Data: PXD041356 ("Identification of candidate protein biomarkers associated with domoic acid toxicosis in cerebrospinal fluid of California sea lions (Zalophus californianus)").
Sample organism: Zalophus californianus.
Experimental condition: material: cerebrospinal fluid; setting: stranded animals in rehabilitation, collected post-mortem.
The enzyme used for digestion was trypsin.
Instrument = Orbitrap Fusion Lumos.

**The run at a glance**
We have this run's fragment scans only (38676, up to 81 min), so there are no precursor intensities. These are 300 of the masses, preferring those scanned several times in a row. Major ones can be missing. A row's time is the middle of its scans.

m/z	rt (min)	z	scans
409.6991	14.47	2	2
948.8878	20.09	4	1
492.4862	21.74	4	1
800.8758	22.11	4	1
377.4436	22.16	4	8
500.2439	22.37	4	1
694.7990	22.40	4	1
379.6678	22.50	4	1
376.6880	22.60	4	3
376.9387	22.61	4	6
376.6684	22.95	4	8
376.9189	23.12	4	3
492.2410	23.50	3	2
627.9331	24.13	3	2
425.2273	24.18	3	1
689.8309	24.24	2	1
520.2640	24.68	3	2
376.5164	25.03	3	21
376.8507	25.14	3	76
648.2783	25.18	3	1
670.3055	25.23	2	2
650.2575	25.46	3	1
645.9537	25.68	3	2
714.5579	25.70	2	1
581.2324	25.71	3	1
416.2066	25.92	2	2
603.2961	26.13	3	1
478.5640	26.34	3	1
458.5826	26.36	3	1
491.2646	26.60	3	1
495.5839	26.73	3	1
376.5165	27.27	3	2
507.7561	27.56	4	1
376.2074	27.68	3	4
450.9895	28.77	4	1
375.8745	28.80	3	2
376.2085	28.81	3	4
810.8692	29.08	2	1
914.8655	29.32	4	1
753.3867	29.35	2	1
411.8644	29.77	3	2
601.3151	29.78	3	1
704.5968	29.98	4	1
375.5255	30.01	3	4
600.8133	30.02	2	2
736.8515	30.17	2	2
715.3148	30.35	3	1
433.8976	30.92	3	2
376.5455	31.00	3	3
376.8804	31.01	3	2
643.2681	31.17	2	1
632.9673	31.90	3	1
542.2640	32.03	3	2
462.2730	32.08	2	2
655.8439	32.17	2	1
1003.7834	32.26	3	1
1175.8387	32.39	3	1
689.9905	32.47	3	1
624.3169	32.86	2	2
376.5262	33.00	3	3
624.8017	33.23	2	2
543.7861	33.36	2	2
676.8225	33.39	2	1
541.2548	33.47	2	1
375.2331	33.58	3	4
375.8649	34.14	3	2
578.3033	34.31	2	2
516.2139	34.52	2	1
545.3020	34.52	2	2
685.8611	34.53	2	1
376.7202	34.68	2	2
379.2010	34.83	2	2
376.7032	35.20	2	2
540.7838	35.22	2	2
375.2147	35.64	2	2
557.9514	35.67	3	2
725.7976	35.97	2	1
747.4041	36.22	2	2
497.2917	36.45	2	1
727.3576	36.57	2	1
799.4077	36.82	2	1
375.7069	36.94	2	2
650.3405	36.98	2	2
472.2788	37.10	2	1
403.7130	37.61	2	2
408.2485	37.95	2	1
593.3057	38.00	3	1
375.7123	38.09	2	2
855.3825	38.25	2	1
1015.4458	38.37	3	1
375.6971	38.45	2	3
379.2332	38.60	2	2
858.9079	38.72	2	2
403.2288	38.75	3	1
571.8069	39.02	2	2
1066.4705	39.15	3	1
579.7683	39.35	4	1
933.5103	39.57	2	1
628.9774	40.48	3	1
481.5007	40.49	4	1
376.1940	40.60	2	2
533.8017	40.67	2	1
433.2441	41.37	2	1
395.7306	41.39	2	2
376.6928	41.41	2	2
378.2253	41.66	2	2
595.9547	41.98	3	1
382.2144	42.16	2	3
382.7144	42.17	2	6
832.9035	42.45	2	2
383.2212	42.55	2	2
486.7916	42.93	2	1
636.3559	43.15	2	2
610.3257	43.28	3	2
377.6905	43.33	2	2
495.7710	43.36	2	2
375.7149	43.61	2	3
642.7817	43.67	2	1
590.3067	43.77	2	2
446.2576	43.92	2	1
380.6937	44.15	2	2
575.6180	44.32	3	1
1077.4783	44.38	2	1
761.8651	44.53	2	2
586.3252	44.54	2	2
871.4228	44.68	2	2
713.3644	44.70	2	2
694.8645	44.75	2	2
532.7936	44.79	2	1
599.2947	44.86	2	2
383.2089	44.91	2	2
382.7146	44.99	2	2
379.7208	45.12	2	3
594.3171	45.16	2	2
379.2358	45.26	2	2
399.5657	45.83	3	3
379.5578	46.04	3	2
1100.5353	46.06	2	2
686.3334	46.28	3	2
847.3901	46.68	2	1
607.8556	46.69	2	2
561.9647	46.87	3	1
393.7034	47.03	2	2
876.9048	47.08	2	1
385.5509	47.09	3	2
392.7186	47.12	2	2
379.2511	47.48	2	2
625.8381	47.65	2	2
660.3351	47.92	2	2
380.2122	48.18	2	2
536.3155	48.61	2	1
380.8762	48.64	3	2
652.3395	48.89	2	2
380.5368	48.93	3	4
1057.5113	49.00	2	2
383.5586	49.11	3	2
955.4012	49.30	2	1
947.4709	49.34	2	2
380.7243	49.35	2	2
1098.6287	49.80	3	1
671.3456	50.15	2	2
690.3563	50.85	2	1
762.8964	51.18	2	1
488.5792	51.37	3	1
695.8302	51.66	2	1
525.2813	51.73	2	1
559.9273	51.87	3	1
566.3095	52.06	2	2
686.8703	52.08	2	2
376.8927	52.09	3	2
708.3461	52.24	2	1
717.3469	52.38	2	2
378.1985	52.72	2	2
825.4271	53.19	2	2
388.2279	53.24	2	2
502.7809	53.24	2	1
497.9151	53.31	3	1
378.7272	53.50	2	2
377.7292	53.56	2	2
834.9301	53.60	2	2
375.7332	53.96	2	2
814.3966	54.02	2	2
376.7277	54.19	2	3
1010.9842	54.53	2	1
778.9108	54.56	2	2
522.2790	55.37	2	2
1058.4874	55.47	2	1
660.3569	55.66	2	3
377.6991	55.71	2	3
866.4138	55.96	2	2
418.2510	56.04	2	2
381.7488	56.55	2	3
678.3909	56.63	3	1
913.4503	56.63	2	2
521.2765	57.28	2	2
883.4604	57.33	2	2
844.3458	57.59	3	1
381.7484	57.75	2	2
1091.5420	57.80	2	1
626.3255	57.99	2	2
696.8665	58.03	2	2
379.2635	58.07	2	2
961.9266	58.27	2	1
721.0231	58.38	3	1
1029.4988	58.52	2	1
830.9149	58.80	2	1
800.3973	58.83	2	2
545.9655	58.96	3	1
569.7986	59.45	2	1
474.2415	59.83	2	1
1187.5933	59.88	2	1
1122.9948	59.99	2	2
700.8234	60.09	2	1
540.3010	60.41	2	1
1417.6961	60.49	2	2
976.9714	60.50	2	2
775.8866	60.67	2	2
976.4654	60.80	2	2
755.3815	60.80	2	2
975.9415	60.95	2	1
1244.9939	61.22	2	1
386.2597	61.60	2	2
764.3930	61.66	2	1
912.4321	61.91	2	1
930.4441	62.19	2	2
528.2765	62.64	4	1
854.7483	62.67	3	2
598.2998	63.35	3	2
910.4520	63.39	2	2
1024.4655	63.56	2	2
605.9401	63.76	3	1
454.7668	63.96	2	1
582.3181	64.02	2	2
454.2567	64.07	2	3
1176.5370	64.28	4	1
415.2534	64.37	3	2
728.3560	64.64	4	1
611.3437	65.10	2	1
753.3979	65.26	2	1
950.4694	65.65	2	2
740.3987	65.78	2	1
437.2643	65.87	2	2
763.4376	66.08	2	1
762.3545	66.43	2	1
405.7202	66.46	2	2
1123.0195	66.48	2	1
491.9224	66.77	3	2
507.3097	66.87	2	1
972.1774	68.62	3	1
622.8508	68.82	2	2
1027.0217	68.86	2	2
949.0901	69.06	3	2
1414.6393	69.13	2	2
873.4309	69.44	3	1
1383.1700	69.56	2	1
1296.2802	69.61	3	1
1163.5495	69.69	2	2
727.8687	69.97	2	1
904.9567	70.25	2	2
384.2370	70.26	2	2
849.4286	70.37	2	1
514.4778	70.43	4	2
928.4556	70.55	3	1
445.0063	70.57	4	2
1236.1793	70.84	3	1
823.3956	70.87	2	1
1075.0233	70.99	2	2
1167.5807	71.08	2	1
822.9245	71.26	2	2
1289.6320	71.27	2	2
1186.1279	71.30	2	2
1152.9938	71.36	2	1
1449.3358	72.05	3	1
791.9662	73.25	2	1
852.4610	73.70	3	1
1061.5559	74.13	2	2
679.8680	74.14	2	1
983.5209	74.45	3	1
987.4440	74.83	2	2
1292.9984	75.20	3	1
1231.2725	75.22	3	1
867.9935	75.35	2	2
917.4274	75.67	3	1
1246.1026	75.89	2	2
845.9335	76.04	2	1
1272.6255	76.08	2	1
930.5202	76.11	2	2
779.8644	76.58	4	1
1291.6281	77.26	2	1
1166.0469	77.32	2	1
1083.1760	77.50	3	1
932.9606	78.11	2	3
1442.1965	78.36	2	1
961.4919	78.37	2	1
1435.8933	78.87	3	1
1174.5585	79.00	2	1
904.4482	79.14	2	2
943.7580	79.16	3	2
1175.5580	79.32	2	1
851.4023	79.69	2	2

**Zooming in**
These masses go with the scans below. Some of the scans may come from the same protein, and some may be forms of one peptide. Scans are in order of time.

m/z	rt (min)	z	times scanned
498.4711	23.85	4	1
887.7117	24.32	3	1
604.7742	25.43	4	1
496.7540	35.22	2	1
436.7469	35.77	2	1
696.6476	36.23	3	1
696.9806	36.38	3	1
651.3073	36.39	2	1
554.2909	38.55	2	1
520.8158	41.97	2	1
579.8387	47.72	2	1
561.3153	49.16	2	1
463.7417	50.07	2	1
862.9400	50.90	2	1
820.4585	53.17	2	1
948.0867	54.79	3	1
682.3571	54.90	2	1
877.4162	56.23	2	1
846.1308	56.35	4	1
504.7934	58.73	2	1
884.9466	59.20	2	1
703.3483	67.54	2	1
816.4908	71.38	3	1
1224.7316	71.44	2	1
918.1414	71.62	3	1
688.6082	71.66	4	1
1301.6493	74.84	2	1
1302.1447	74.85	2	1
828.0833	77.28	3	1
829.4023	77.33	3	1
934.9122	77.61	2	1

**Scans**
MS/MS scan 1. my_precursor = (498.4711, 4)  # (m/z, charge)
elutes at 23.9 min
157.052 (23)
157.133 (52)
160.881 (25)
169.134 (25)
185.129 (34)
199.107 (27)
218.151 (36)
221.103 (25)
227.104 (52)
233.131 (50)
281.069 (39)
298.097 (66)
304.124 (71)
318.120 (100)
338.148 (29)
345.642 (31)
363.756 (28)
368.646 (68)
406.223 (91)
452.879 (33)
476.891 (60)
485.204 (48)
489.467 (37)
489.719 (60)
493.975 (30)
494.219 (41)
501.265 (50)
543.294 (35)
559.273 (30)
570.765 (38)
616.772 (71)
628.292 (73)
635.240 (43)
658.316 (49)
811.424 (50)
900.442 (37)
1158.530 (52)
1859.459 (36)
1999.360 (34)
Peptide candidates: {"C[+57.0215]HAEHTPEEEIDHTGTK": "high"}
Source protein: Heat shock 70 kDa protein 4L (HSPA4L, A0A6J2DDX6)
Peak identities:
406.22: y4
543.29: y5
658.32: y6
900.44: y8
1158.53: y10
628.29: y11²⁺
452.88: y12³⁺
298.10: b2
635.24: b5
318.12: b5²⁺
368.65: b6²⁺
570.77: y10-H2O²⁺
493.98: precursor-H2O⁴⁺
494.22: precursor-NH3⁴⁺
199.11: TP internal
227.10: PE internal
338.15: HAE internal

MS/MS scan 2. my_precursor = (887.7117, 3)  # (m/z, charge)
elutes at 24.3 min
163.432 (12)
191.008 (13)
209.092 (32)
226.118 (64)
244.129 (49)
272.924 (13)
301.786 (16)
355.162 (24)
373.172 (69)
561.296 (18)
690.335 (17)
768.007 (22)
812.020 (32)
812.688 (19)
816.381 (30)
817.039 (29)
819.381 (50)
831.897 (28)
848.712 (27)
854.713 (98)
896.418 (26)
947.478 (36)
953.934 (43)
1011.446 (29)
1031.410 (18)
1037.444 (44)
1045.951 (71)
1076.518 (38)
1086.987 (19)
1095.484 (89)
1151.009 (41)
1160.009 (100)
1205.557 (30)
Peptide candidates: no peptide assigned

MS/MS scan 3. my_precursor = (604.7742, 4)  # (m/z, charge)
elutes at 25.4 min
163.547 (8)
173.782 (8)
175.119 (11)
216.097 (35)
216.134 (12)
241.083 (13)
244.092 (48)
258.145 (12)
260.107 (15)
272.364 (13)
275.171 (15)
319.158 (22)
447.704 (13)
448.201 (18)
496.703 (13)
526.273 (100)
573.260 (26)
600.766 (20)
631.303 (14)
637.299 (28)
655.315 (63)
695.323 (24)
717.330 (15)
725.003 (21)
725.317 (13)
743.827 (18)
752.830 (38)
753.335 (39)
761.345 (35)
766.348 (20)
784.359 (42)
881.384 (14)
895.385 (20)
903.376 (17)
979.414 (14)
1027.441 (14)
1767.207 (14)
Peptide candidates: {"NESKDDVDKMQVDQEEGGHQK": "fairly high"}
Source protein: Heat shock 70 kDa protein 4L (HSPA4L, A0A6J2DDX6)
Peak identities:
275.17: y2
526.27: y5
655.32: y6
784.36: y7
1027.44: y9
725.00: y19³⁺
244.09: b2
903.38: b8
695.32: b12²⁺
752.83: b13²⁺
881.38: b15²⁺
258.15: y2-NH3
637.30: y6-H2O
319.16: y6-H2O²⁺
766.35: y7-H2O
895.39: y8-NH3
447.70: y8-H2O²⁺
448.20: y8-NH3²⁺
743.83: b13-H2O²⁺
216.10: a2
216.13: SK internal
260.11: MQ internal
753.34: b13²⁺+i

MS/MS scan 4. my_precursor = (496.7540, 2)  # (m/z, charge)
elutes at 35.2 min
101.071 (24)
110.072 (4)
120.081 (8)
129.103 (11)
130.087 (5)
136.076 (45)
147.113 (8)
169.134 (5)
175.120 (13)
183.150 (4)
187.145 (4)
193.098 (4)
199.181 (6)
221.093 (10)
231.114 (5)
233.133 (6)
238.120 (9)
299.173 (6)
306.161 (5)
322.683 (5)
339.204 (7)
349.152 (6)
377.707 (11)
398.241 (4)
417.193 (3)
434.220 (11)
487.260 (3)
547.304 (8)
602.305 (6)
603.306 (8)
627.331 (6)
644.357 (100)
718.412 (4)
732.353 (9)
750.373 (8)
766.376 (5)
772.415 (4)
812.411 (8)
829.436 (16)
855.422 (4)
Peptide candidates: {"YGQPIQMR": "high"}
Source protein: Heat shock 70 kDa protein 4L (HSPA4L, A0A6J2DDX6)
Peak identities:
175.12: y1
306.16: y2
434.22: y3
547.30: y4
644.36: y5
322.68: y5²⁺
772.42: y6
829.44: y7
221.09: b2
349.15: b3
417.19: y3-NH3
627.33: y5-NH3
812.41: y7-NH3
193.10: a2
339.20: QPI internal
101.07: immonium Q
136.08: immonium Y

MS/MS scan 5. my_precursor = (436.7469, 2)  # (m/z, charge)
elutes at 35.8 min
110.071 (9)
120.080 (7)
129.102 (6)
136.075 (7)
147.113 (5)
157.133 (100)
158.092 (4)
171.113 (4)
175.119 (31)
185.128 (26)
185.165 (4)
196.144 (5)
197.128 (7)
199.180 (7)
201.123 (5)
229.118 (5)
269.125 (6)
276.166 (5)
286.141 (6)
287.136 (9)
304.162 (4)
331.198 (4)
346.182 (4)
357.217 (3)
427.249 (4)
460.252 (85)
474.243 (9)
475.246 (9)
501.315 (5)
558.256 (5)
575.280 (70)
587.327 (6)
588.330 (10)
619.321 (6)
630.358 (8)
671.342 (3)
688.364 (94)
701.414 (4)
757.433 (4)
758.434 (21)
Peptide candidates: {"AIIDGVER": "high"}
Source protein: Receptor-type tyrosine-protein phosphatase zeta (PTPRZ1, A0A6J2BJJ7)
Peak identities:
175.12: y1
304.16: y2
460.25: y4
575.28: y5
688.36: y6
185.13: b2
158.09: y1-NH3
287.14: y2-NH3
558.26: y5-NH3
671.34: y6-NH3
157.13: a2
201.12: ID-CO internal
229.12: ID internal
286.14: IDG internal
Probable second peptide in the scan: IGLIQGNR [z=2] - b2 171.11, y3 346.18, y4 474.24, y5 587.33, y7 757.43

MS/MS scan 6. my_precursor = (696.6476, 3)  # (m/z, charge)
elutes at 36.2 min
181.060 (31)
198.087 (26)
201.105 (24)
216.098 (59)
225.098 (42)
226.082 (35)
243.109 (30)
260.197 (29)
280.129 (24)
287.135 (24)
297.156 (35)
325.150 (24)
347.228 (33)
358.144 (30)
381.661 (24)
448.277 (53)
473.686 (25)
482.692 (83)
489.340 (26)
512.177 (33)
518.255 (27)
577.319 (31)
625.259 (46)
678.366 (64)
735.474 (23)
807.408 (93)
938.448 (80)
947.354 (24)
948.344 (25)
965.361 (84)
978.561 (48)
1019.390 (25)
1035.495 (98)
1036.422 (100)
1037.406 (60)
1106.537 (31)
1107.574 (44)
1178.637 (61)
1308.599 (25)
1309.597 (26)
Peptide candidates: {"QNVEGDHSDAPMETETSLK": "high"}
Source protein: Heat shock 70 kDa protein 4L (HSPA4L, A0A6J2DDX6)
Peak identities:
260.20: y2
347.23: y3
448.28: y4
577.32: y5
678.37: y6
807.41: y7
938.45: y8
1035.50: y9
518.26: y9²⁺
1106.54: y10
1308.60: y12
243.11: b2
225.10: b2-H2O
226.08: b2-NH3
325.15: b3-NH3
625.26: b6-H2O
381.66: b7-H2O²⁺
965.36: b9-NH3
482.69: b9-H2O²⁺
358.14: PME internal
1309.60: y12+i
Probable second peptide in the scan: TNAENEFVTIKK [z=2] - b2 216.10, b3 287.14, y4 489.34, y6 735.47, y8 978.56, y10 1178.64

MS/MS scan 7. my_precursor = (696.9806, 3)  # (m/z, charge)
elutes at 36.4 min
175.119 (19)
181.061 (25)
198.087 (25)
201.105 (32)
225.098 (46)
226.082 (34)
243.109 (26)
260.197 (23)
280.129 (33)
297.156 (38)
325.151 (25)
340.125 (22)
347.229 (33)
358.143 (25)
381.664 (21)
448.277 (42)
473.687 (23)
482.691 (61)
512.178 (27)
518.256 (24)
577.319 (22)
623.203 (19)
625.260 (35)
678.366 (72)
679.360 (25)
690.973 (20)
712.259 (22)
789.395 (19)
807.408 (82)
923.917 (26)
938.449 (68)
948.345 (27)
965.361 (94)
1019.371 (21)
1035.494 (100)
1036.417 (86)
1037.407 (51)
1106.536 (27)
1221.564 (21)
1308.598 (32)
Peptide candidates: {"QNVEGDHSDAPMETETSLK isolated at M+1": "high"}
Source protein: Heat shock 70 kDa protein 4L (HSPA4L, A0A6J2DDX6)
Peak identities:
260.20: y2
347.23: y3
448.28: y4
577.32: y5
678.37: y6
807.41: y7
938.45: y8
1035.49: y9
518.26: y9²⁺
1106.54: y10
1221.56: y11
1308.60: y12
243.11: b2
789.40: y7-H2O
225.10: b2-H2O
226.08: b2-NH3
325.15: b3-NH3
625.26: b6-H2O
381.66: b7-H2O²⁺
965.36: b9-NH3
482.69: b9-H2O²⁺
690.97: precursor-NH3³⁺
340.13: DHS internal
358.14: PME internal

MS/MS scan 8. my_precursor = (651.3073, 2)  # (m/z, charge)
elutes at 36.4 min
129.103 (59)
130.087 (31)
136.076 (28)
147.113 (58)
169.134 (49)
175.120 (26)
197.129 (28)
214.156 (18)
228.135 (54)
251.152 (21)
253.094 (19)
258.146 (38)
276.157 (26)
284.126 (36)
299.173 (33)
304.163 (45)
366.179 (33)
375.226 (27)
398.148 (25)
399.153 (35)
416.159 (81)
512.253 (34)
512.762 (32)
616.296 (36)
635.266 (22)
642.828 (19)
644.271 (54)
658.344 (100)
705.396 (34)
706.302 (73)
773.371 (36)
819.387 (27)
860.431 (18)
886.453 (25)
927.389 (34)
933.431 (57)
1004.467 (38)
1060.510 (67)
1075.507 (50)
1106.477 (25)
Peptide candidates: {"YDHLDPADVEK": "high"}
Source protein: Heat shock 70 kDa protein 4L (HSPA4L, A0A6J2DDX6)
Peak identities:
147.11: y1
276.16: y2
375.23: y3
658.34: y6
773.37: y7
886.45: y8
416.16: b3
644.27: b5
927.39: b8
129.10: y1-H2O
130.09: y1-NH3
258.15: y2-H2O
398.15: b3-H2O
284.13: DPA internal
366.18: DHL internal
399.15: DPAD internal
136.08: immonium Y
Probable second peptide in the scan: INAANIATDDER [z=2] - y1 175.12, b2 228.14, b3 299.17, y2 304.16, y5 635.27, y6 706.30, y7 819.39, y8 933.43, y9 1004.47, y10 1075.51

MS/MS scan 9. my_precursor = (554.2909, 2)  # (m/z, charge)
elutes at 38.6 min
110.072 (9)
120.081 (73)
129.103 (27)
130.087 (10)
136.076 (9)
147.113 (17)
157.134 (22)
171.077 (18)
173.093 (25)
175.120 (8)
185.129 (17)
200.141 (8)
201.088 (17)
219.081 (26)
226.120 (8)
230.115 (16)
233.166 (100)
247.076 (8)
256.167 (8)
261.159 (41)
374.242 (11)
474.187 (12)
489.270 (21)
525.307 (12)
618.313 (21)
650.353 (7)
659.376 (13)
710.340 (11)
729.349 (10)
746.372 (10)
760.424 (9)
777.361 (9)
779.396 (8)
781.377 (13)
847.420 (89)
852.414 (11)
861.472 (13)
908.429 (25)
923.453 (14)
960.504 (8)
Peptide candidates: {"FITQEDLNK": "high"}
Source protein: Heat shock 70 kDa protein 4L (HSPA4L, A0A6J2DDX6)
Peak identities:
147.11: y1
374.24: y3
489.27: y4
618.31: y5
746.37: y6
960.50: y8
261.16: b2
847.42: b7
129.10: y1-H2O
130.09: y1-NH3
729.35: y6-NH3
233.17: a2
230.12: TQ internal
474.19: TQED internal
120.08: immonium F

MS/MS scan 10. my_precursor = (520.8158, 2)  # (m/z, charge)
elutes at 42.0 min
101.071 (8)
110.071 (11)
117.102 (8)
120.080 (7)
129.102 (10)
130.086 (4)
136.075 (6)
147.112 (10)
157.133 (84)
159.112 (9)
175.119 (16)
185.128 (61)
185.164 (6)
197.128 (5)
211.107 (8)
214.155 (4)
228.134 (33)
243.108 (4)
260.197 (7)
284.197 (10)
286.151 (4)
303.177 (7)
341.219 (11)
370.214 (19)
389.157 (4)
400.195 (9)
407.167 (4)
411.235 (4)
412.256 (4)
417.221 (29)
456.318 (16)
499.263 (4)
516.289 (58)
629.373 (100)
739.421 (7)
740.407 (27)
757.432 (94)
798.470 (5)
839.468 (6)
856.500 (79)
Peptide candidates: {"AIVQLVNQR": "high"}
Source protein: Platelet-activating factor acetylhydrolase IB subunit alpha1 (PAFAH1B3, A0A6J2FD59)
Peak identities:
175.12: y1
303.18: y2
417.22: y3
516.29: y4
629.37: y5
757.43: y6
856.50: y7
185.13: b2
284.20: b3
412.26: b4
286.15: y2-NH3
400.20: y3-NH3
499.26: y4-NH3
740.41: y6-NH3
839.47: y7-NH3
157.13: a2
228.13: VQ internal
243.11: NQ internal
341.22: IVQ internal
101.07: immonium Q

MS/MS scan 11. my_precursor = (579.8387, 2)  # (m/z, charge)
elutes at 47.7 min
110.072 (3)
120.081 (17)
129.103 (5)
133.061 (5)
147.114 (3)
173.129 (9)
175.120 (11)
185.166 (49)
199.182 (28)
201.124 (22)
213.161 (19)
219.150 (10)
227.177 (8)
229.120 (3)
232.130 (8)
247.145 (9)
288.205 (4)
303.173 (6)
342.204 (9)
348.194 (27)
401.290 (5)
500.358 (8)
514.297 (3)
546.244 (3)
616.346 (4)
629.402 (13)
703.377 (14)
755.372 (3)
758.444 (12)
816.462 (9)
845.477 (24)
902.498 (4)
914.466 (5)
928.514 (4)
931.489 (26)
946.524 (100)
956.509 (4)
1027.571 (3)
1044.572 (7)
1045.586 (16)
Peptide candidates: {"IVTSEEVILR": "fairly high"}
Source protein: Neuroplastin (NPTN, A0A6J2B719)
Peak identities:
175.12: y1
288.21: y2
401.29: y3
500.36: y4
629.40: y5
758.44: y6
845.48: y7
946.52: y8
1045.59: y9
213.16: b2
928.51: y8-H2O
514.30: y9-H2O²⁺
185.17: a2
173.13: VT-CO internal
201.12: VT internal
229.12: EV internal
Probable second peptide in the scan: ILDLSNNQLK [z=2] - y1 147.11, b2 227.18, b3 342.20, y5 616.35, y6 703.38, y7 816.46, y8 931.49, y9 1044.57

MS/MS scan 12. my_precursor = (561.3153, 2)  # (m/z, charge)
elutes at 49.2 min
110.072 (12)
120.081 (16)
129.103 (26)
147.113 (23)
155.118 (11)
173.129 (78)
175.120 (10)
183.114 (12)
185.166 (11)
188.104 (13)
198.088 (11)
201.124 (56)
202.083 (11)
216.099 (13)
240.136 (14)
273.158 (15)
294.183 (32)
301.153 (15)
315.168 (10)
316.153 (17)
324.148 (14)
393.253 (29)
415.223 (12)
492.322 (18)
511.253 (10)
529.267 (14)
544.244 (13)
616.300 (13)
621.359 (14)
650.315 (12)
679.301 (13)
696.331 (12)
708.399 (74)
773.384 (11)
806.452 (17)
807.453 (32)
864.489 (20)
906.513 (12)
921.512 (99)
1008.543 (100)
Peptide candidates: {"LSGGVSEVVFK": "high"}
Source protein: Receptor-type tyrosine-protein phosphatase zeta (PTPRZ1, A0A6J2BJJ7)
Peak identities:
147.11: y1
294.18: y2
393.25: y3
492.32: y4
621.36: y5
708.40: y6
864.49: y8
921.51: y9
1008.54: y10
201.12: b2
315.17: b4
129.10: y1-H2O
183.11: b2-H2O
240.14: b3-H2O
173.13: a2
202.08: SGG internal
301.15: SGGV internal
316.15: VSE internal
415.22: VSEV internal
120.08: immonium F

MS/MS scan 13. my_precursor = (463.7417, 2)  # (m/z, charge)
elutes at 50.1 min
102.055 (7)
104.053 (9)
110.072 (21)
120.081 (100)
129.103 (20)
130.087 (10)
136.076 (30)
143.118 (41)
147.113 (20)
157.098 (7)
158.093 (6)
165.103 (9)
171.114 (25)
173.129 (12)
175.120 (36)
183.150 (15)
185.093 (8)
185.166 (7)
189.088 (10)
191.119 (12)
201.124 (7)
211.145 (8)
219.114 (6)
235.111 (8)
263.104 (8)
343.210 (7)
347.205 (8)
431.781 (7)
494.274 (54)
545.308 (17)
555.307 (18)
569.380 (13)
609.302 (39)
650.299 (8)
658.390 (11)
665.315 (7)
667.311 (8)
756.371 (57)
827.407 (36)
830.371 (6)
Peptide candidates: {"VAFDFATR": "high"}
Source protein: Isobutyryl-CoA dehydrogenase, mitochondrial (ACAD8, A0A6J2BT63)
Peak identities:
175.12: y1
347.21: y3
494.27: y4
609.30: y5
756.37: y6
827.41: y7
171.11: b2
158.09: y1-NH3
143.12: a2
191.12: AF-CO internal
219.11: AF internal
235.11: FD-CO internal
263.10: FD internal
120.08: immonium F

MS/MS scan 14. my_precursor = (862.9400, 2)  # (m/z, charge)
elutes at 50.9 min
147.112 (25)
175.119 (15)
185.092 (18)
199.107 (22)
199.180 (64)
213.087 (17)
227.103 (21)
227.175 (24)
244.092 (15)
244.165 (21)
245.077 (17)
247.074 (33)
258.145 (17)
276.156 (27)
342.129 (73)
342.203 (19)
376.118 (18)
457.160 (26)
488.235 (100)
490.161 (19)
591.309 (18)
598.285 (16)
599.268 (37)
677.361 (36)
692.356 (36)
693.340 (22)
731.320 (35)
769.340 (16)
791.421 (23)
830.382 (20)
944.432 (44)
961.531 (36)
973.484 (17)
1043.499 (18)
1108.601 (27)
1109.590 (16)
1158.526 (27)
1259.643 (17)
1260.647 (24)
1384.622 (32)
Peptide candidates: {"EIVSGMKYIQHTYR": "low"}
Source protein: Rho GDP-dissociation inhibitor 1 (ARHGDIA, A0A6J2B1K0), if the peptide is right
Peak identities:
175.12: y1
1108.60: y8
692.36: y11²⁺
342.20: b3

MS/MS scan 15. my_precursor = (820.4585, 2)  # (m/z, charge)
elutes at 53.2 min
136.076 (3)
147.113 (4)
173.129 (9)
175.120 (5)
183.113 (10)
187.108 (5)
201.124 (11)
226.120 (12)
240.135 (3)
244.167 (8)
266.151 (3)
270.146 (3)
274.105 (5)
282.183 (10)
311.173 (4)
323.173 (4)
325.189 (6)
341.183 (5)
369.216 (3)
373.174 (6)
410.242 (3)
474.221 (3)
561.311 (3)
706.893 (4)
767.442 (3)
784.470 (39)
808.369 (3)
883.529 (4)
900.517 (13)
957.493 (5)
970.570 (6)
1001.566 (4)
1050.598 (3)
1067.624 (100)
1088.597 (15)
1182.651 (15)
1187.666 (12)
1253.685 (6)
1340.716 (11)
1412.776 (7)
Peptide candidates: {"VTVSADPSVPNVVVTR": "high"}
Source protein: Rho GDP-dissociation inhibitor 1 (ARHGDIA, A0A6J2B1K0)
Peak identities:
175.12: y1
784.47: y7
970.57: y9
1067.62: y10
1182.65: y11
1253.69: y12
1340.72: y13
201.12: b2
767.44: y7-NH3
1050.60: y10-NH3
183.11: b2-H2O
282.18: b3-H2O
369.22: b4-H2O
173.13: a2
187.11: VS internal
274.11: SAD internal
311.17: VPN internal
373.17: VSAD internal
410.24: VPNV internal
Probable second peptide in the scan: KVPQVSTPTLVEVSR [z=2] - y8 900.52, y9 1001.57, y10 1088.60, y11 1187.67, y13 1412.78

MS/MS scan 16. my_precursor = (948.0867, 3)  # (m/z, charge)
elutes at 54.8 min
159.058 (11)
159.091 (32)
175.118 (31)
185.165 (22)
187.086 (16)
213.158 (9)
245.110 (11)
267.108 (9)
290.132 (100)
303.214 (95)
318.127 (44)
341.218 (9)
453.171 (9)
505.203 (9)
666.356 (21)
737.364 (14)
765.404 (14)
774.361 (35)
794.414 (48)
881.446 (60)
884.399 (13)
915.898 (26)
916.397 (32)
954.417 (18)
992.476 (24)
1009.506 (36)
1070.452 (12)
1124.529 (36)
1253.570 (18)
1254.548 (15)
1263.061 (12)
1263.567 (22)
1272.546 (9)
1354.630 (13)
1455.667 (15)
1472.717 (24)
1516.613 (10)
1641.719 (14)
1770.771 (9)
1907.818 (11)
Peptide candidates: {"MWFDNQIHEADTTEDQSGATFDKR": "high"}
Source protein: Sodium/potassium-transporting ATPase subunit alpha (ATP1A2, A0A6P9EYB7)
Peak identities:
175.12: y1
303.21: y2
666.36: y5
794.41: y7
881.45: y8
1009.51: y9
1124.53: y10
1253.57: y11
1354.63: y12
1455.67: y13
1641.72: y15
1770.77: y16
1907.82: y17
954.42: y17²⁺
1263.06: y22²⁺
318.13: b2
1272.55: b10
992.48: y9-NH3
290.13: a2
267.11: HE internal
453.17: HEAD internal
505.20: FDNQ internal
159.09: immonium W
1263.57: y22²⁺+i

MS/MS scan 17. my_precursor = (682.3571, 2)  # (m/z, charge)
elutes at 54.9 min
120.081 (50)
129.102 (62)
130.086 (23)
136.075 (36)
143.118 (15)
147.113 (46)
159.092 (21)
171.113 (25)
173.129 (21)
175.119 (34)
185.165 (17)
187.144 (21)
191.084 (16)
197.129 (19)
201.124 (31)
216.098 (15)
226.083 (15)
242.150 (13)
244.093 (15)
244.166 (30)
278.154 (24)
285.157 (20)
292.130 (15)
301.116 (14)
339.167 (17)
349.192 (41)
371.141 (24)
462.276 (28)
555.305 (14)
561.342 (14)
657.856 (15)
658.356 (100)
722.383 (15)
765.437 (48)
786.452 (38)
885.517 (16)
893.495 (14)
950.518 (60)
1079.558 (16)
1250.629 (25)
Peptide candidates: {"IGNEGQGFVIAMK": "high"}
Source protein: Isobutyryl-CoA dehydrogenase, mitochondrial (ACAD8, A0A6J2BT63)
Peak identities:
147.11: y1
278.15: y2
349.19: y3
462.28: y4
561.34: y5
765.44: y7
893.50: y8
950.52: y9
1079.56: y10
1250.63: y12
171.11: b2
285.16: b3
129.10: y1-H2O
130.09: y1-NH3
143.12: a2
216.10: NE-CO internal
226.08: NE-H2O internal
244.09: NE internal
301.12: GNE internal
120.08: immonium F

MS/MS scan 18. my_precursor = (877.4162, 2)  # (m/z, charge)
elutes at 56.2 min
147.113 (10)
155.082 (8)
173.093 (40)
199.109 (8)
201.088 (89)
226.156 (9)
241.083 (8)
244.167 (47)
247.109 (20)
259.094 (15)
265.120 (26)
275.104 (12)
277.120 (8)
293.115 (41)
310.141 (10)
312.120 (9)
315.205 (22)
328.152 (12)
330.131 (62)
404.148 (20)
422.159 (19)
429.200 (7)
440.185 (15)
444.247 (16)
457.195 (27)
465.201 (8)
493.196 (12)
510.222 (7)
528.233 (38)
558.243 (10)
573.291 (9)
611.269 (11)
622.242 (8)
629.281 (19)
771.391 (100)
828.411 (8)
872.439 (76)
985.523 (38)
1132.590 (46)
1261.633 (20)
Peptide candidates: {"AEEYEFLTPTEEAPK": "high"}
Source protein: Rho GDP-dissociation inhibitor 1 (ARHGDIA, A0A6J2B1K0)
Peak identities:
147.11: y1
244.17: y2
315.21: y3
444.25: y4
573.29: y5
771.39: y7
872.44: y8
985.52: y9
1132.59: y10
1261.63: y11
201.09: b2
330.13: b3
493.20: b4
622.24: b5
226.16: y2-H2O
312.12: b3-H2O
173.09: a2
465.20: a4
199.11: TP internal
241.08: EE-H2O internal
259.09: EE internal
265.12: EY-CO internal
275.10: EY-H2O internal
277.12: EF internal
293.12: EY internal
310.14: PTE-H2O internal
328.15: PTE internal
404.15: EEY-H2O internal
422.16: EEY internal
429.20: TPTE internal
440.19: YEF internal
457.20: PTEE internal
528.23: PTEEA internal

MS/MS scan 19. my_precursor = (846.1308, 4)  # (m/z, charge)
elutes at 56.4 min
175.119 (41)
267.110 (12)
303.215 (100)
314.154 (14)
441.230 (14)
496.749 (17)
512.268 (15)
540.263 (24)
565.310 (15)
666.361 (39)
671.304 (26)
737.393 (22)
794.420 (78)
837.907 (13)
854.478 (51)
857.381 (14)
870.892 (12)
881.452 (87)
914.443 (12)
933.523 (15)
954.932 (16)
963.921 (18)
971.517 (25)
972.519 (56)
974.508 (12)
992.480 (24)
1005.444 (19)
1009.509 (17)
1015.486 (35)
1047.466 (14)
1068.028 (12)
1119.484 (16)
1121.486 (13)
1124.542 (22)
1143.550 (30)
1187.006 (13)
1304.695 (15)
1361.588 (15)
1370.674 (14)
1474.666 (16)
Relative to scan 16, the neutral mass is about 539.26 Da heavier. Shared peaks include that scan's y1, y2, y5, y7, y8, y9 and y10. Shifted by that mass: scan 16's b2 to 857.38 (b7 here).
Peptide candidates: {"MTVAHMWFDNQIHEADTTEDQSGATFDKR": "high"}
Source protein: Sodium/potassium-transporting ATPase subunit alpha (ATP1A2, A0A6P9EYB7)
Peak identities:
175.12: y1
303.22: y2
565.31: y4
666.36: y5
737.39: y6
794.42: y7
881.45: y8
441.23: y8²⁺
1009.51: y9
1124.54: y10
540.26: b5
671.30: b6
857.38: b7
1119.48: b9
1361.59: b11
1474.67: b12
870.89: b14²⁺
963.92: b16²⁺
1187.01: b20²⁺
992.48: y9-NH3
496.75: y9-NH3²⁺
314.15: b3-H2O
1005.44: b17-H2O²⁺
512.27: a5
267.11: HE internal

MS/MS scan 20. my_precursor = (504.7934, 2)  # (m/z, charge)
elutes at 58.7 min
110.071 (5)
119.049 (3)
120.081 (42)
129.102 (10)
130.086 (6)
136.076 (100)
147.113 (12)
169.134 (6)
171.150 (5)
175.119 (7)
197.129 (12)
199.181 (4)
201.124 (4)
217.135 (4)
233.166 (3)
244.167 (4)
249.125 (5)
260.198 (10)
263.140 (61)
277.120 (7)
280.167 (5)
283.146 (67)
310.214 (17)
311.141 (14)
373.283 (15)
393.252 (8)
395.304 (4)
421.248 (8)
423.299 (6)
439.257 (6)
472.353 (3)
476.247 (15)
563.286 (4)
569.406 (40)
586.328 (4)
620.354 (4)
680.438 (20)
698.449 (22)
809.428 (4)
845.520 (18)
Peptide candidates: {"YFEPVLLK": "high"}
Source protein: Receptor-type tyrosine-protein phosphatase zeta (PTPRZ1, A0A6J2BJJ7)
Peak identities:
147.11: y1
260.20: y2
373.28: y3
472.35: y4
569.41: y5
698.45: y6
845.52: y7
311.14: b2
129.10: y1-H2O
130.09: y1-NH3
680.44: y6-H2O
283.15: a2
169.13: PV-CO internal
197.13: PV internal
249.13: FE-CO internal
277.12: FE internal
310.21: PVL internal
423.30: PVLL internal
439.26: EPVL internal
120.08: immonium F
136.08: immonium Y

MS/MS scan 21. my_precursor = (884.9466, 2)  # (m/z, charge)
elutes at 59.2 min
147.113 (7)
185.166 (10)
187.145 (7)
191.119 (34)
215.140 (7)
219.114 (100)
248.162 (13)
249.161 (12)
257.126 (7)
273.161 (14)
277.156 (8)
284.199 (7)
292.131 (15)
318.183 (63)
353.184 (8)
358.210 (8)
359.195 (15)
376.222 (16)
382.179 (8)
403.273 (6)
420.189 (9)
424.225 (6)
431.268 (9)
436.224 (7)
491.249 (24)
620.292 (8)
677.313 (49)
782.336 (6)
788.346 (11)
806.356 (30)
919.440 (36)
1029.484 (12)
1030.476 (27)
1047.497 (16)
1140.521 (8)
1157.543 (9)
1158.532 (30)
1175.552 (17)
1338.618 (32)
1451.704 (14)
Peptide candidates: {"FAVLYQQLEGEDQTK": "high"}
Source protein: Receptor-type tyrosine-protein phosphatase zeta (PTPRZ1, A0A6J2BJJ7)
Peak identities:
147.11: y1
248.16: y2
376.22: y3
491.25: y4
620.29: y5
677.31: y6
806.36: y7
919.44: y8
1047.50: y9
1175.55: y10
1338.62: y11
1451.70: y12
219.11: b2
318.18: b3
431.27: b4
358.21: y3-H2O
359.20: y3-NH3
788.35: y7-H2O
1029.48: y9-H2O
1030.48: y9-NH3
1157.54: y10-H2O
1158.53: y10-NH3
191.12: a2
403.27: a4
249.16: LY-CO internal
257.13: QQ internal
277.16: LY internal
284.20: AVL internal
292.13: YQ internal
420.19: YQQ internal

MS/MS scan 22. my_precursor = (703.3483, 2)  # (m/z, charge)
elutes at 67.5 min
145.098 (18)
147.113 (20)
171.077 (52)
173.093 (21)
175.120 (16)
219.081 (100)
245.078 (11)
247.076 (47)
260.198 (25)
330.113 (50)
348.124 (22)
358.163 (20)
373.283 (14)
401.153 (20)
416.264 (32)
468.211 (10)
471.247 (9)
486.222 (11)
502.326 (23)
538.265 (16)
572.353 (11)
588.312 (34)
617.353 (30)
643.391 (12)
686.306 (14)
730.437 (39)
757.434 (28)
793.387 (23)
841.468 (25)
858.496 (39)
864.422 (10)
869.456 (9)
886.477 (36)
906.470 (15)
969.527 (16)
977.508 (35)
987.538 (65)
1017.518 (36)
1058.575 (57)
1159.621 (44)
Peptide candidates: {"DMTAEQLDEILK": "high"}
Source protein: Sodium/potassium-transporting ATPase subunit alpha (ATP1A2, A0A6P9EYB7)
Peak identities:
147.11: y1
260.20: y2
373.28: y3
502.33: y4
617.35: y5
730.44: y6
858.50: y7
987.54: y8
1058.58: y9
1159.62: y10
247.08: b2
348.12: b3
841.47: y7-NH3
969.53: y8-H2O
330.11: b3-H2O
401.15: b4-H2O
219.08: a2
145.10: TA-CO internal
173.09: TA internal
245.08: DE internal
358.16: LDE internal
471.25: LDEI internal
486.22: EQLD internal

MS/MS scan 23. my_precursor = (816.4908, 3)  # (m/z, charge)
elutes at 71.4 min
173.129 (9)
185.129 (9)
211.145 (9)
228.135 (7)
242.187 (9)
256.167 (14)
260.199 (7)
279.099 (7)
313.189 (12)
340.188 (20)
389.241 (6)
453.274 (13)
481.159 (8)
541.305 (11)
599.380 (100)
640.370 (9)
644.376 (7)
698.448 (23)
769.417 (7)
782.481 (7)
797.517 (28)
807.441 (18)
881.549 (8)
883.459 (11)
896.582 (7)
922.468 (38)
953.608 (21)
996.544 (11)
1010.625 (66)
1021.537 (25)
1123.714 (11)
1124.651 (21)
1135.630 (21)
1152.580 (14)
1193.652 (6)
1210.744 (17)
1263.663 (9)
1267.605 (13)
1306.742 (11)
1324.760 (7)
Peptide candidates: {"IKPTTLQVENISIGGVVVPLELK": "high"}
Source protein: CB1 cannabinoid receptor-interacting protein 1 (CNRIP1, A0A6J2FE40)
Peak identities:
260.20: y2
389.24: y3
599.38: y5
698.45: y6
797.52: y7
896.58: y8
953.61: y9
1010.63: y10
1123.71: y11
1210.74: y12
242.19: b2
782.48: b7
881.55: b8
1324.76: b12
1306.74: b12-H2O
211.15: PL internal
228.14: QV internal
256.17: GVV internal
313.19: GGVV internal
340.19: PLE internal
453.27: PLEL internal
640.37: PTTLQV internal
Probable second peptide in the scan: SDYDMVDYLNELR [z=2] - b4 481.16, y5 644.38, y6 807.44, y7 922.47, y8 1021.54, y9 1152.58, y10 1267.61

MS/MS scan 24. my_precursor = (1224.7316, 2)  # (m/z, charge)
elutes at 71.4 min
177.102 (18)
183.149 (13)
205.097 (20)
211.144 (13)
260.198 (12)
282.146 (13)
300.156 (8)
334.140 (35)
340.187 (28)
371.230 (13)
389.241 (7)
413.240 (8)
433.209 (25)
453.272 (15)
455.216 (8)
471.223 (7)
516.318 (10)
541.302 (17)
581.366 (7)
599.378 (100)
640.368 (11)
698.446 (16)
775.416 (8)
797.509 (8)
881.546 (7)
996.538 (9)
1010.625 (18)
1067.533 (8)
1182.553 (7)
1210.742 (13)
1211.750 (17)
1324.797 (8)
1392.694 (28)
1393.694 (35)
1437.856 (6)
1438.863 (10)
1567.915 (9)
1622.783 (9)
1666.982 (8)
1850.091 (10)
Relative to scan 23, this peptide measures about 1.00 Da heavier. Shared peaks include scan 23's b8, y2, y3, y5, y6, y7, y10 and y12.
Peptide candidates: {"IKPTTLQVEN[+0.9840]ISIGGVVVPLELK": "low", "IKPTTLQVENISIGGVVVPLELK isolated at M+1": "very low"}
Deamidation and a 13C precursor both add about 1 Da.
Source protein: CB1 cannabinoid receptor-interacting protein 1 (CNRIP1, A0A6J2FE40), if the peptide is right
Peak identities (first sequence):
260.20: y2
389.24: y3
599.38: y5
698.45: y6
797.51: y7
1010.63: y10
1210.74: y12
1438.86: y14
1567.92: y15
1666.98: y16
881.55: b8
1850.09: b18
371.23: y3-H2O
581.37: y5-H2O
282.15: PTT-H2O internal
300.16: PTT internal
340.19: PLE internal
413.24: PTTL internal
453.27: PLEL internal
541.30: PTTLQ internal
640.37: PTTLQV internal
1211.75: y12+i

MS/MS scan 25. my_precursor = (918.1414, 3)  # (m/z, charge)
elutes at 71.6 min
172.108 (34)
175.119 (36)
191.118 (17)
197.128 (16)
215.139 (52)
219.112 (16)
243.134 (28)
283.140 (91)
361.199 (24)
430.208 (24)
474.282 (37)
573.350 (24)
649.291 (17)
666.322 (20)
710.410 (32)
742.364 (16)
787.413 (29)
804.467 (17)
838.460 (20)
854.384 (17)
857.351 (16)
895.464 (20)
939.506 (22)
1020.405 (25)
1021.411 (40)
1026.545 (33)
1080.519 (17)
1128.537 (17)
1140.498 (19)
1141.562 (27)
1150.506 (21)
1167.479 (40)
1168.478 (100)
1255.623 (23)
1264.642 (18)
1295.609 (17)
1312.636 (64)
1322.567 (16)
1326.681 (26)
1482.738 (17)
Peptide candidates: {"ELFSPLHALNFGIGNDSTQHVLWR isolated at M+1": "high"}
Source protein: Platelet-activating factor acetylhydrolase IB subunit alpha1 (PAFAH1B3, A0A6J2FD59)
Peak identities:
175.12: y1
361.20: y2
474.28: y3
573.35: y4
710.41: y5
838.46: y6
939.51: y7
1026.55: y8
1141.56: y9
1255.62: y10
1312.64: y11
1482.74: y13
243.13: b2
895.46: b8
1326.68: b12
1295.61: y11-NH3
215.14: a2

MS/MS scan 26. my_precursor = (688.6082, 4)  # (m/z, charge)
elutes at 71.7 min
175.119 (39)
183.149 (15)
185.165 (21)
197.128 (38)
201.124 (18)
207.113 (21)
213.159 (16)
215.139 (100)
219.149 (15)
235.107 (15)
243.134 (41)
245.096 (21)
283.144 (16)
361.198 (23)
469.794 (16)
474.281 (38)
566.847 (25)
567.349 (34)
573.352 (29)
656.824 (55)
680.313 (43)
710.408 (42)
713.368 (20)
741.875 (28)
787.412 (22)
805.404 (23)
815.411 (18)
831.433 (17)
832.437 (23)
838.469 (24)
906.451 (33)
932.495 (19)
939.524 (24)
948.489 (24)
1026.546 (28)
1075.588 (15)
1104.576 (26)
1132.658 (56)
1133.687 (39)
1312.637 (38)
Peptide candidates: {"ELFSPLHALNFGIGNDSTQHVLWR": "high"}
Source protein: Platelet-activating factor acetylhydrolase IB subunit alpha1 (PAFAH1B3, A0A6J2FD59)
Peak identities:
175.12: y1
361.20: y2
474.28: y3
573.35: y4
710.41: y5
838.47: y6
939.52: y7
1026.55: y8
1312.64: y11
656.82: y11²⁺
713.37: y12²⁺
741.88: y13²⁺
815.41: y14²⁺
243.13: b2
1104.58: b10-H2O
215.14: a2
185.17: VL-CO internal
207.11: FS-CO internal
213.16: VL internal
235.11: FS internal

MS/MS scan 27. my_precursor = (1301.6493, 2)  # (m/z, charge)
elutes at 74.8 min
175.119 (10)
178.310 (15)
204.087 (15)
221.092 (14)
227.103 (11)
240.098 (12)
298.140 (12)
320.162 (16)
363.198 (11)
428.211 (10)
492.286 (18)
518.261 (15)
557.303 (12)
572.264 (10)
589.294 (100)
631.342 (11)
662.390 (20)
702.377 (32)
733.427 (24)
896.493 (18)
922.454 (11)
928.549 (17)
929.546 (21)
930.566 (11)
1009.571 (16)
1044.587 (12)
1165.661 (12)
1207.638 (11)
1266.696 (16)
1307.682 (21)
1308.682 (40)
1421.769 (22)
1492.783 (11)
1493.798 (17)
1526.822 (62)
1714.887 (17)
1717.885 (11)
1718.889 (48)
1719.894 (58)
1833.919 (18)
Peptide candidates: {"GYVFSSENPEAITYDLLLPESTR isolated at M+1": "fairly high"}
Source protein: Receptor-type tyrosine-protein phosphatase zeta (PTPRZ1, A0A6J2BJJ7)
Peak identities:
175.12: y1
363.20: y3
589.29: y5
702.38: y6
928.55: y8
1307.68: y11
1717.89: y15
221.09: b2
320.16: b3
572.26: y5-NH3
298.14: PEA internal
929.55: y8+i
1308.68: y11+i
1718.89: y15+i
1719.89: y15+2i

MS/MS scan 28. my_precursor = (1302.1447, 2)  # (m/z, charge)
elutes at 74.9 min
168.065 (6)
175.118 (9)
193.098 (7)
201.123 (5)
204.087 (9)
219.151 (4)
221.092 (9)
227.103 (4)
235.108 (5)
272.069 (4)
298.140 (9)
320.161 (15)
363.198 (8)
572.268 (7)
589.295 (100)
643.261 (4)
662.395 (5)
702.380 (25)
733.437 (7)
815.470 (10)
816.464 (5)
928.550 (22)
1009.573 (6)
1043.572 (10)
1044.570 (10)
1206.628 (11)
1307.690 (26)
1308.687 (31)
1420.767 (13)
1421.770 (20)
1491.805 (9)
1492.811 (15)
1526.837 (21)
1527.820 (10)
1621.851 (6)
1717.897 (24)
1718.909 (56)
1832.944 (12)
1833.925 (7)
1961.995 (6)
Peptide candidates: {"GYVFSSENPEAITYDLLLPESTR isolated at M+2": "medium", "GYVFSSEN[+0.9840]PEAITYDLLLPESTR isolated at M+1": "very low"}
Deamidation and a 13C precursor both add about 1 Da.
Source protein: Receptor-type tyrosine-protein phosphatase zeta (PTPRZ1, A0A6J2BJJ7)
Peak identities (first sequence):
175.12: y1
363.20: y3
589.30: y5
702.38: y6
815.47: y7
928.55: y8
1043.57: y9
1206.63: y10
1307.69: y11
1420.77: y12
1491.81: y13
1717.90: y15
221.09: b2
320.16: b3
572.27: y5-NH3
193.10: a2
227.10: PE internal
235.11: FS internal
298.14: PEA internal
1044.57: y9+i
1308.69: y11+i
1421.77: y12+i
1492.81: y13+i
1718.91: y15+i

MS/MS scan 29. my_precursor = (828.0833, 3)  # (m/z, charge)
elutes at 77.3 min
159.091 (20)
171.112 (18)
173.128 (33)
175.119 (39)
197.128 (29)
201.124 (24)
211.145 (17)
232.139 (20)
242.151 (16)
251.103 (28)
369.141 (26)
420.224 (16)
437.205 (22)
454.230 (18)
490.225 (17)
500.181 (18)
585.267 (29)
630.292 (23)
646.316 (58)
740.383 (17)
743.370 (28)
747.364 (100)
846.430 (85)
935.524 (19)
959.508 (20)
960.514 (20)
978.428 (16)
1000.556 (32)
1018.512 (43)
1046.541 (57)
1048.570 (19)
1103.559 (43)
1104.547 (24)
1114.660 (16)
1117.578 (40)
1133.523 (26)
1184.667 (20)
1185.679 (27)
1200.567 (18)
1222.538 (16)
Peptide candidates: {"QAANM[+15.9949]ILLDDNFASIVTGVEEGR isolated at M+3": "fairly high"}
Source protein: a variant or close relative of Sodium/potassium-transporting ATPase subunit alpha (ATP1A2, A0A6P9EYB7)
Peak identities:
175.12: y1
232.14: y2
490.23: y4
646.32: y6
747.36: y7
846.43: y8
959.51: y9
1046.54: y10
1117.58: y11
740.38: b7-H2O
960.51: y9+i

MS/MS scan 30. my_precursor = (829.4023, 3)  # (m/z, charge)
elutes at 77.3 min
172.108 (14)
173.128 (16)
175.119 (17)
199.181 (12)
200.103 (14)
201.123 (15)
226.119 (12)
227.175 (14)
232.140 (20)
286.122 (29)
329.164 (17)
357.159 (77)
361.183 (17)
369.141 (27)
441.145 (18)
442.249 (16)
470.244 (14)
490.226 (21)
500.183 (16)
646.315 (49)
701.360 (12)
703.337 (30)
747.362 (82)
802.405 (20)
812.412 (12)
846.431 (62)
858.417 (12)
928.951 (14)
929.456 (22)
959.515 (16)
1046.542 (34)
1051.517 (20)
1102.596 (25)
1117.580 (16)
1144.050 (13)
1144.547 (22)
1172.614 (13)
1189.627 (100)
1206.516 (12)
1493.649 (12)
Peptide candidates: {"QAADMILLDDNFASIVTGVEEGR with a sodium ion in place of a proton (+21.982 Da) (unlocalised)": "fairly high"}
Source protein: Sodium/potassium-transporting ATPase subunit alpha (ATP1A2, A0A6P9EYB7)
Peak identities:
175.12: y1
232.14: y2
361.18: y3
490.23: y4
646.32: y6
747.36: y7
846.43: y8
959.52: y9
1046.54: y10
1117.58: y11
928.95: y17²⁺
1144.05: y21²⁺
200.10: b2
369.14: b4-NH3
500.18: b5-NH3
172.11: a2
173.13: SI-CO internal
199.18: IL-CO internal
201.12: SI internal
227.18: IL internal
929.46: y17²⁺+i
1144.55: y21²⁺+i

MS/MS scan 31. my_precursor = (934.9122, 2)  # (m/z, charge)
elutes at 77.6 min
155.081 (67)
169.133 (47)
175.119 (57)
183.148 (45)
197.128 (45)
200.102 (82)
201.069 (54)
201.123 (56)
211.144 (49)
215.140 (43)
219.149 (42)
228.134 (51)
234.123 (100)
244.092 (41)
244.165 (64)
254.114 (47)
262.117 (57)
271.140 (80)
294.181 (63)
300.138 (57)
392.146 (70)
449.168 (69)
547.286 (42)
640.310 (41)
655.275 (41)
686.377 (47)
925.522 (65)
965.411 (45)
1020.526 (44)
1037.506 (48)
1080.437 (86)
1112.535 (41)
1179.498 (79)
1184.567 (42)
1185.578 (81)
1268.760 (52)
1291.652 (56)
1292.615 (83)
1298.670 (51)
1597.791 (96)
Peptide candidates: {"NFDEALVDYFCEEFK": "fairly high"}
Source protein: Heat shock 70 kDa protein 4L (HSPA4L, A0A6J2DDX6)
Peak identities:
294.18: y2
655.28: y5
965.41: y7
1080.44: y8
1179.50: y9
262.12: b2
234.12: a2
392.15: FDE internal

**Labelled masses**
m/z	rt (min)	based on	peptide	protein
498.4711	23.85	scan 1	C[+57.0215]HAEHTPEEEIDHTGTK	HSPA4L
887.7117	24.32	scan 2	no label	-
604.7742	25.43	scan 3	NESKDDVDKMQVDQEEGGHQK	HSPA4L
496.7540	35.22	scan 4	YGQPIQMR	HSPA4L
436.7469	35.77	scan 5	AIIDGVER	PTPRZ1
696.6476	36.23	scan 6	QNVEGDHSDAPMETETSLK	HSPA4L
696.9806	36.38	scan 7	QNVEGDHSDAPMETETSLK isolated at M+1	HSPA4L
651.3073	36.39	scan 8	YDHLDPADVEK	HSPA4L
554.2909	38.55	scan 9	FITQEDLNK	HSPA4L
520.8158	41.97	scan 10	AIVQLVNQR	PAFAH1B3
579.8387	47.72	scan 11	IVTSEEVILR	NPTN
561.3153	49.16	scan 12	LSGGVSEVVFK	PTPRZ1
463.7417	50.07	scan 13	VAFDFATR	ACAD8
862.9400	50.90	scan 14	EIVSGMKYIQHTYR (uncertain)	ARHGDIA, if the peptide is right
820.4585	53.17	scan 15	VTVSADPSVPNVVVTR	ARHGDIA
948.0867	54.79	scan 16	MWFDNQIHEADTTEDQSGATFDKR	ATP1A2
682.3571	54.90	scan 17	IGNEGQGFVIAMK	ACAD8
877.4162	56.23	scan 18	AEEYEFLTPTEEAPK	ARHGDIA
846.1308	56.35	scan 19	MTVAHMWFDNQIHEADTTEDQSGATFDKR	ATP1A2
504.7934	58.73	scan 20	YFEPVLLK	PTPRZ1
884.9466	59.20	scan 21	FAVLYQQLEGEDQTK	PTPRZ1
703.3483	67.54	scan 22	DMTAEQLDEILK	ATP1A2
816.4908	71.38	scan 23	IKPTTLQVENISIGGVVVPLELK	CNRIP1
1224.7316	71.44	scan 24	IKPTTLQVEN[+0.9840]ISIGGVVVPLELK (uncertain)	CNRIP1, if the peptide is right
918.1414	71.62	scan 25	ELFSPLHALNFGIGNDSTQHVLWR isolated at M+1	PAFAH1B3
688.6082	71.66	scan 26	ELFSPLHALNFGIGNDSTQHVLWR	PAFAH1B3
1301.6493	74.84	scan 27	GYVFSSENPEAITYDLLLPESTR isolated at M+1	PTPRZ1
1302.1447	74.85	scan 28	GYVFSSENPEAITYDLLLPESTR isolated at M+2 (uncertain)	PTPRZ1
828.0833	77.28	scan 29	QAANM[+15.9949]ILLDDNFASIVTGVEEGR isolated at M+3	a variant or close relative of ATP1A2
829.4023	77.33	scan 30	QAADMILLDDNFASIVTGVEEGR with a sodium ion in place of a proton (+21.982 Da) (unlocalised)	ATP1A2
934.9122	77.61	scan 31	NFDEALVDYFCEEFK	HSPA4L

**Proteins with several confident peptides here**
- Scans 1, 3, 4, 6, 7, 8, 9 and 31: 7 peptides of Heat shock 70 kDa protein 4L (HSPA4L, A0A6J2DDX6). These scans cover residues 361-375, 627-683, 769-777, 811-818 and 853-863 of its 966 residues.
- Scans 5, 12, 20, 21, 27 and 28: 5 peptides of Receptor-type tyrosine-protein phosphatase zeta (PTPRZ1, A0A6J2BJJ7). These scans cover residues 112-122, 195-202, 346-360, 614-636 and 1281-1288 of its 2328 residues.
- Scans 10, 25 and 26: 2 peptides of Platelet-activating factor acetylhydrolase IB subunit alpha1 (PAFAH1B3, A0A6J2FD59). These scans cover residues 60-83 and 119-127 of its 231 residues.
- Scans 13 and 17: 2 peptides of Isobutyryl-CoA dehydrogenase, mitochondrial (ACAD8, A0A6J2BT63). These scans cover residues 59-66 and 267-279 of its 423 residues.
- Scans 15 and 18: 2 peptides of Rho GDP-dissociation inhibitor 1 (ARHGDIA, A0A6J2B1K0). These scans cover residues 59-74 and 153-167 of its 204 residues. Scan 14 may belong here too.
- Scans 16, 19, 22, 29 and 30: 5 peptides of Sodium/potassium-transporting ATPase subunit alpha (ATP1A2, A0A6P9EYB7) or of its close relatives.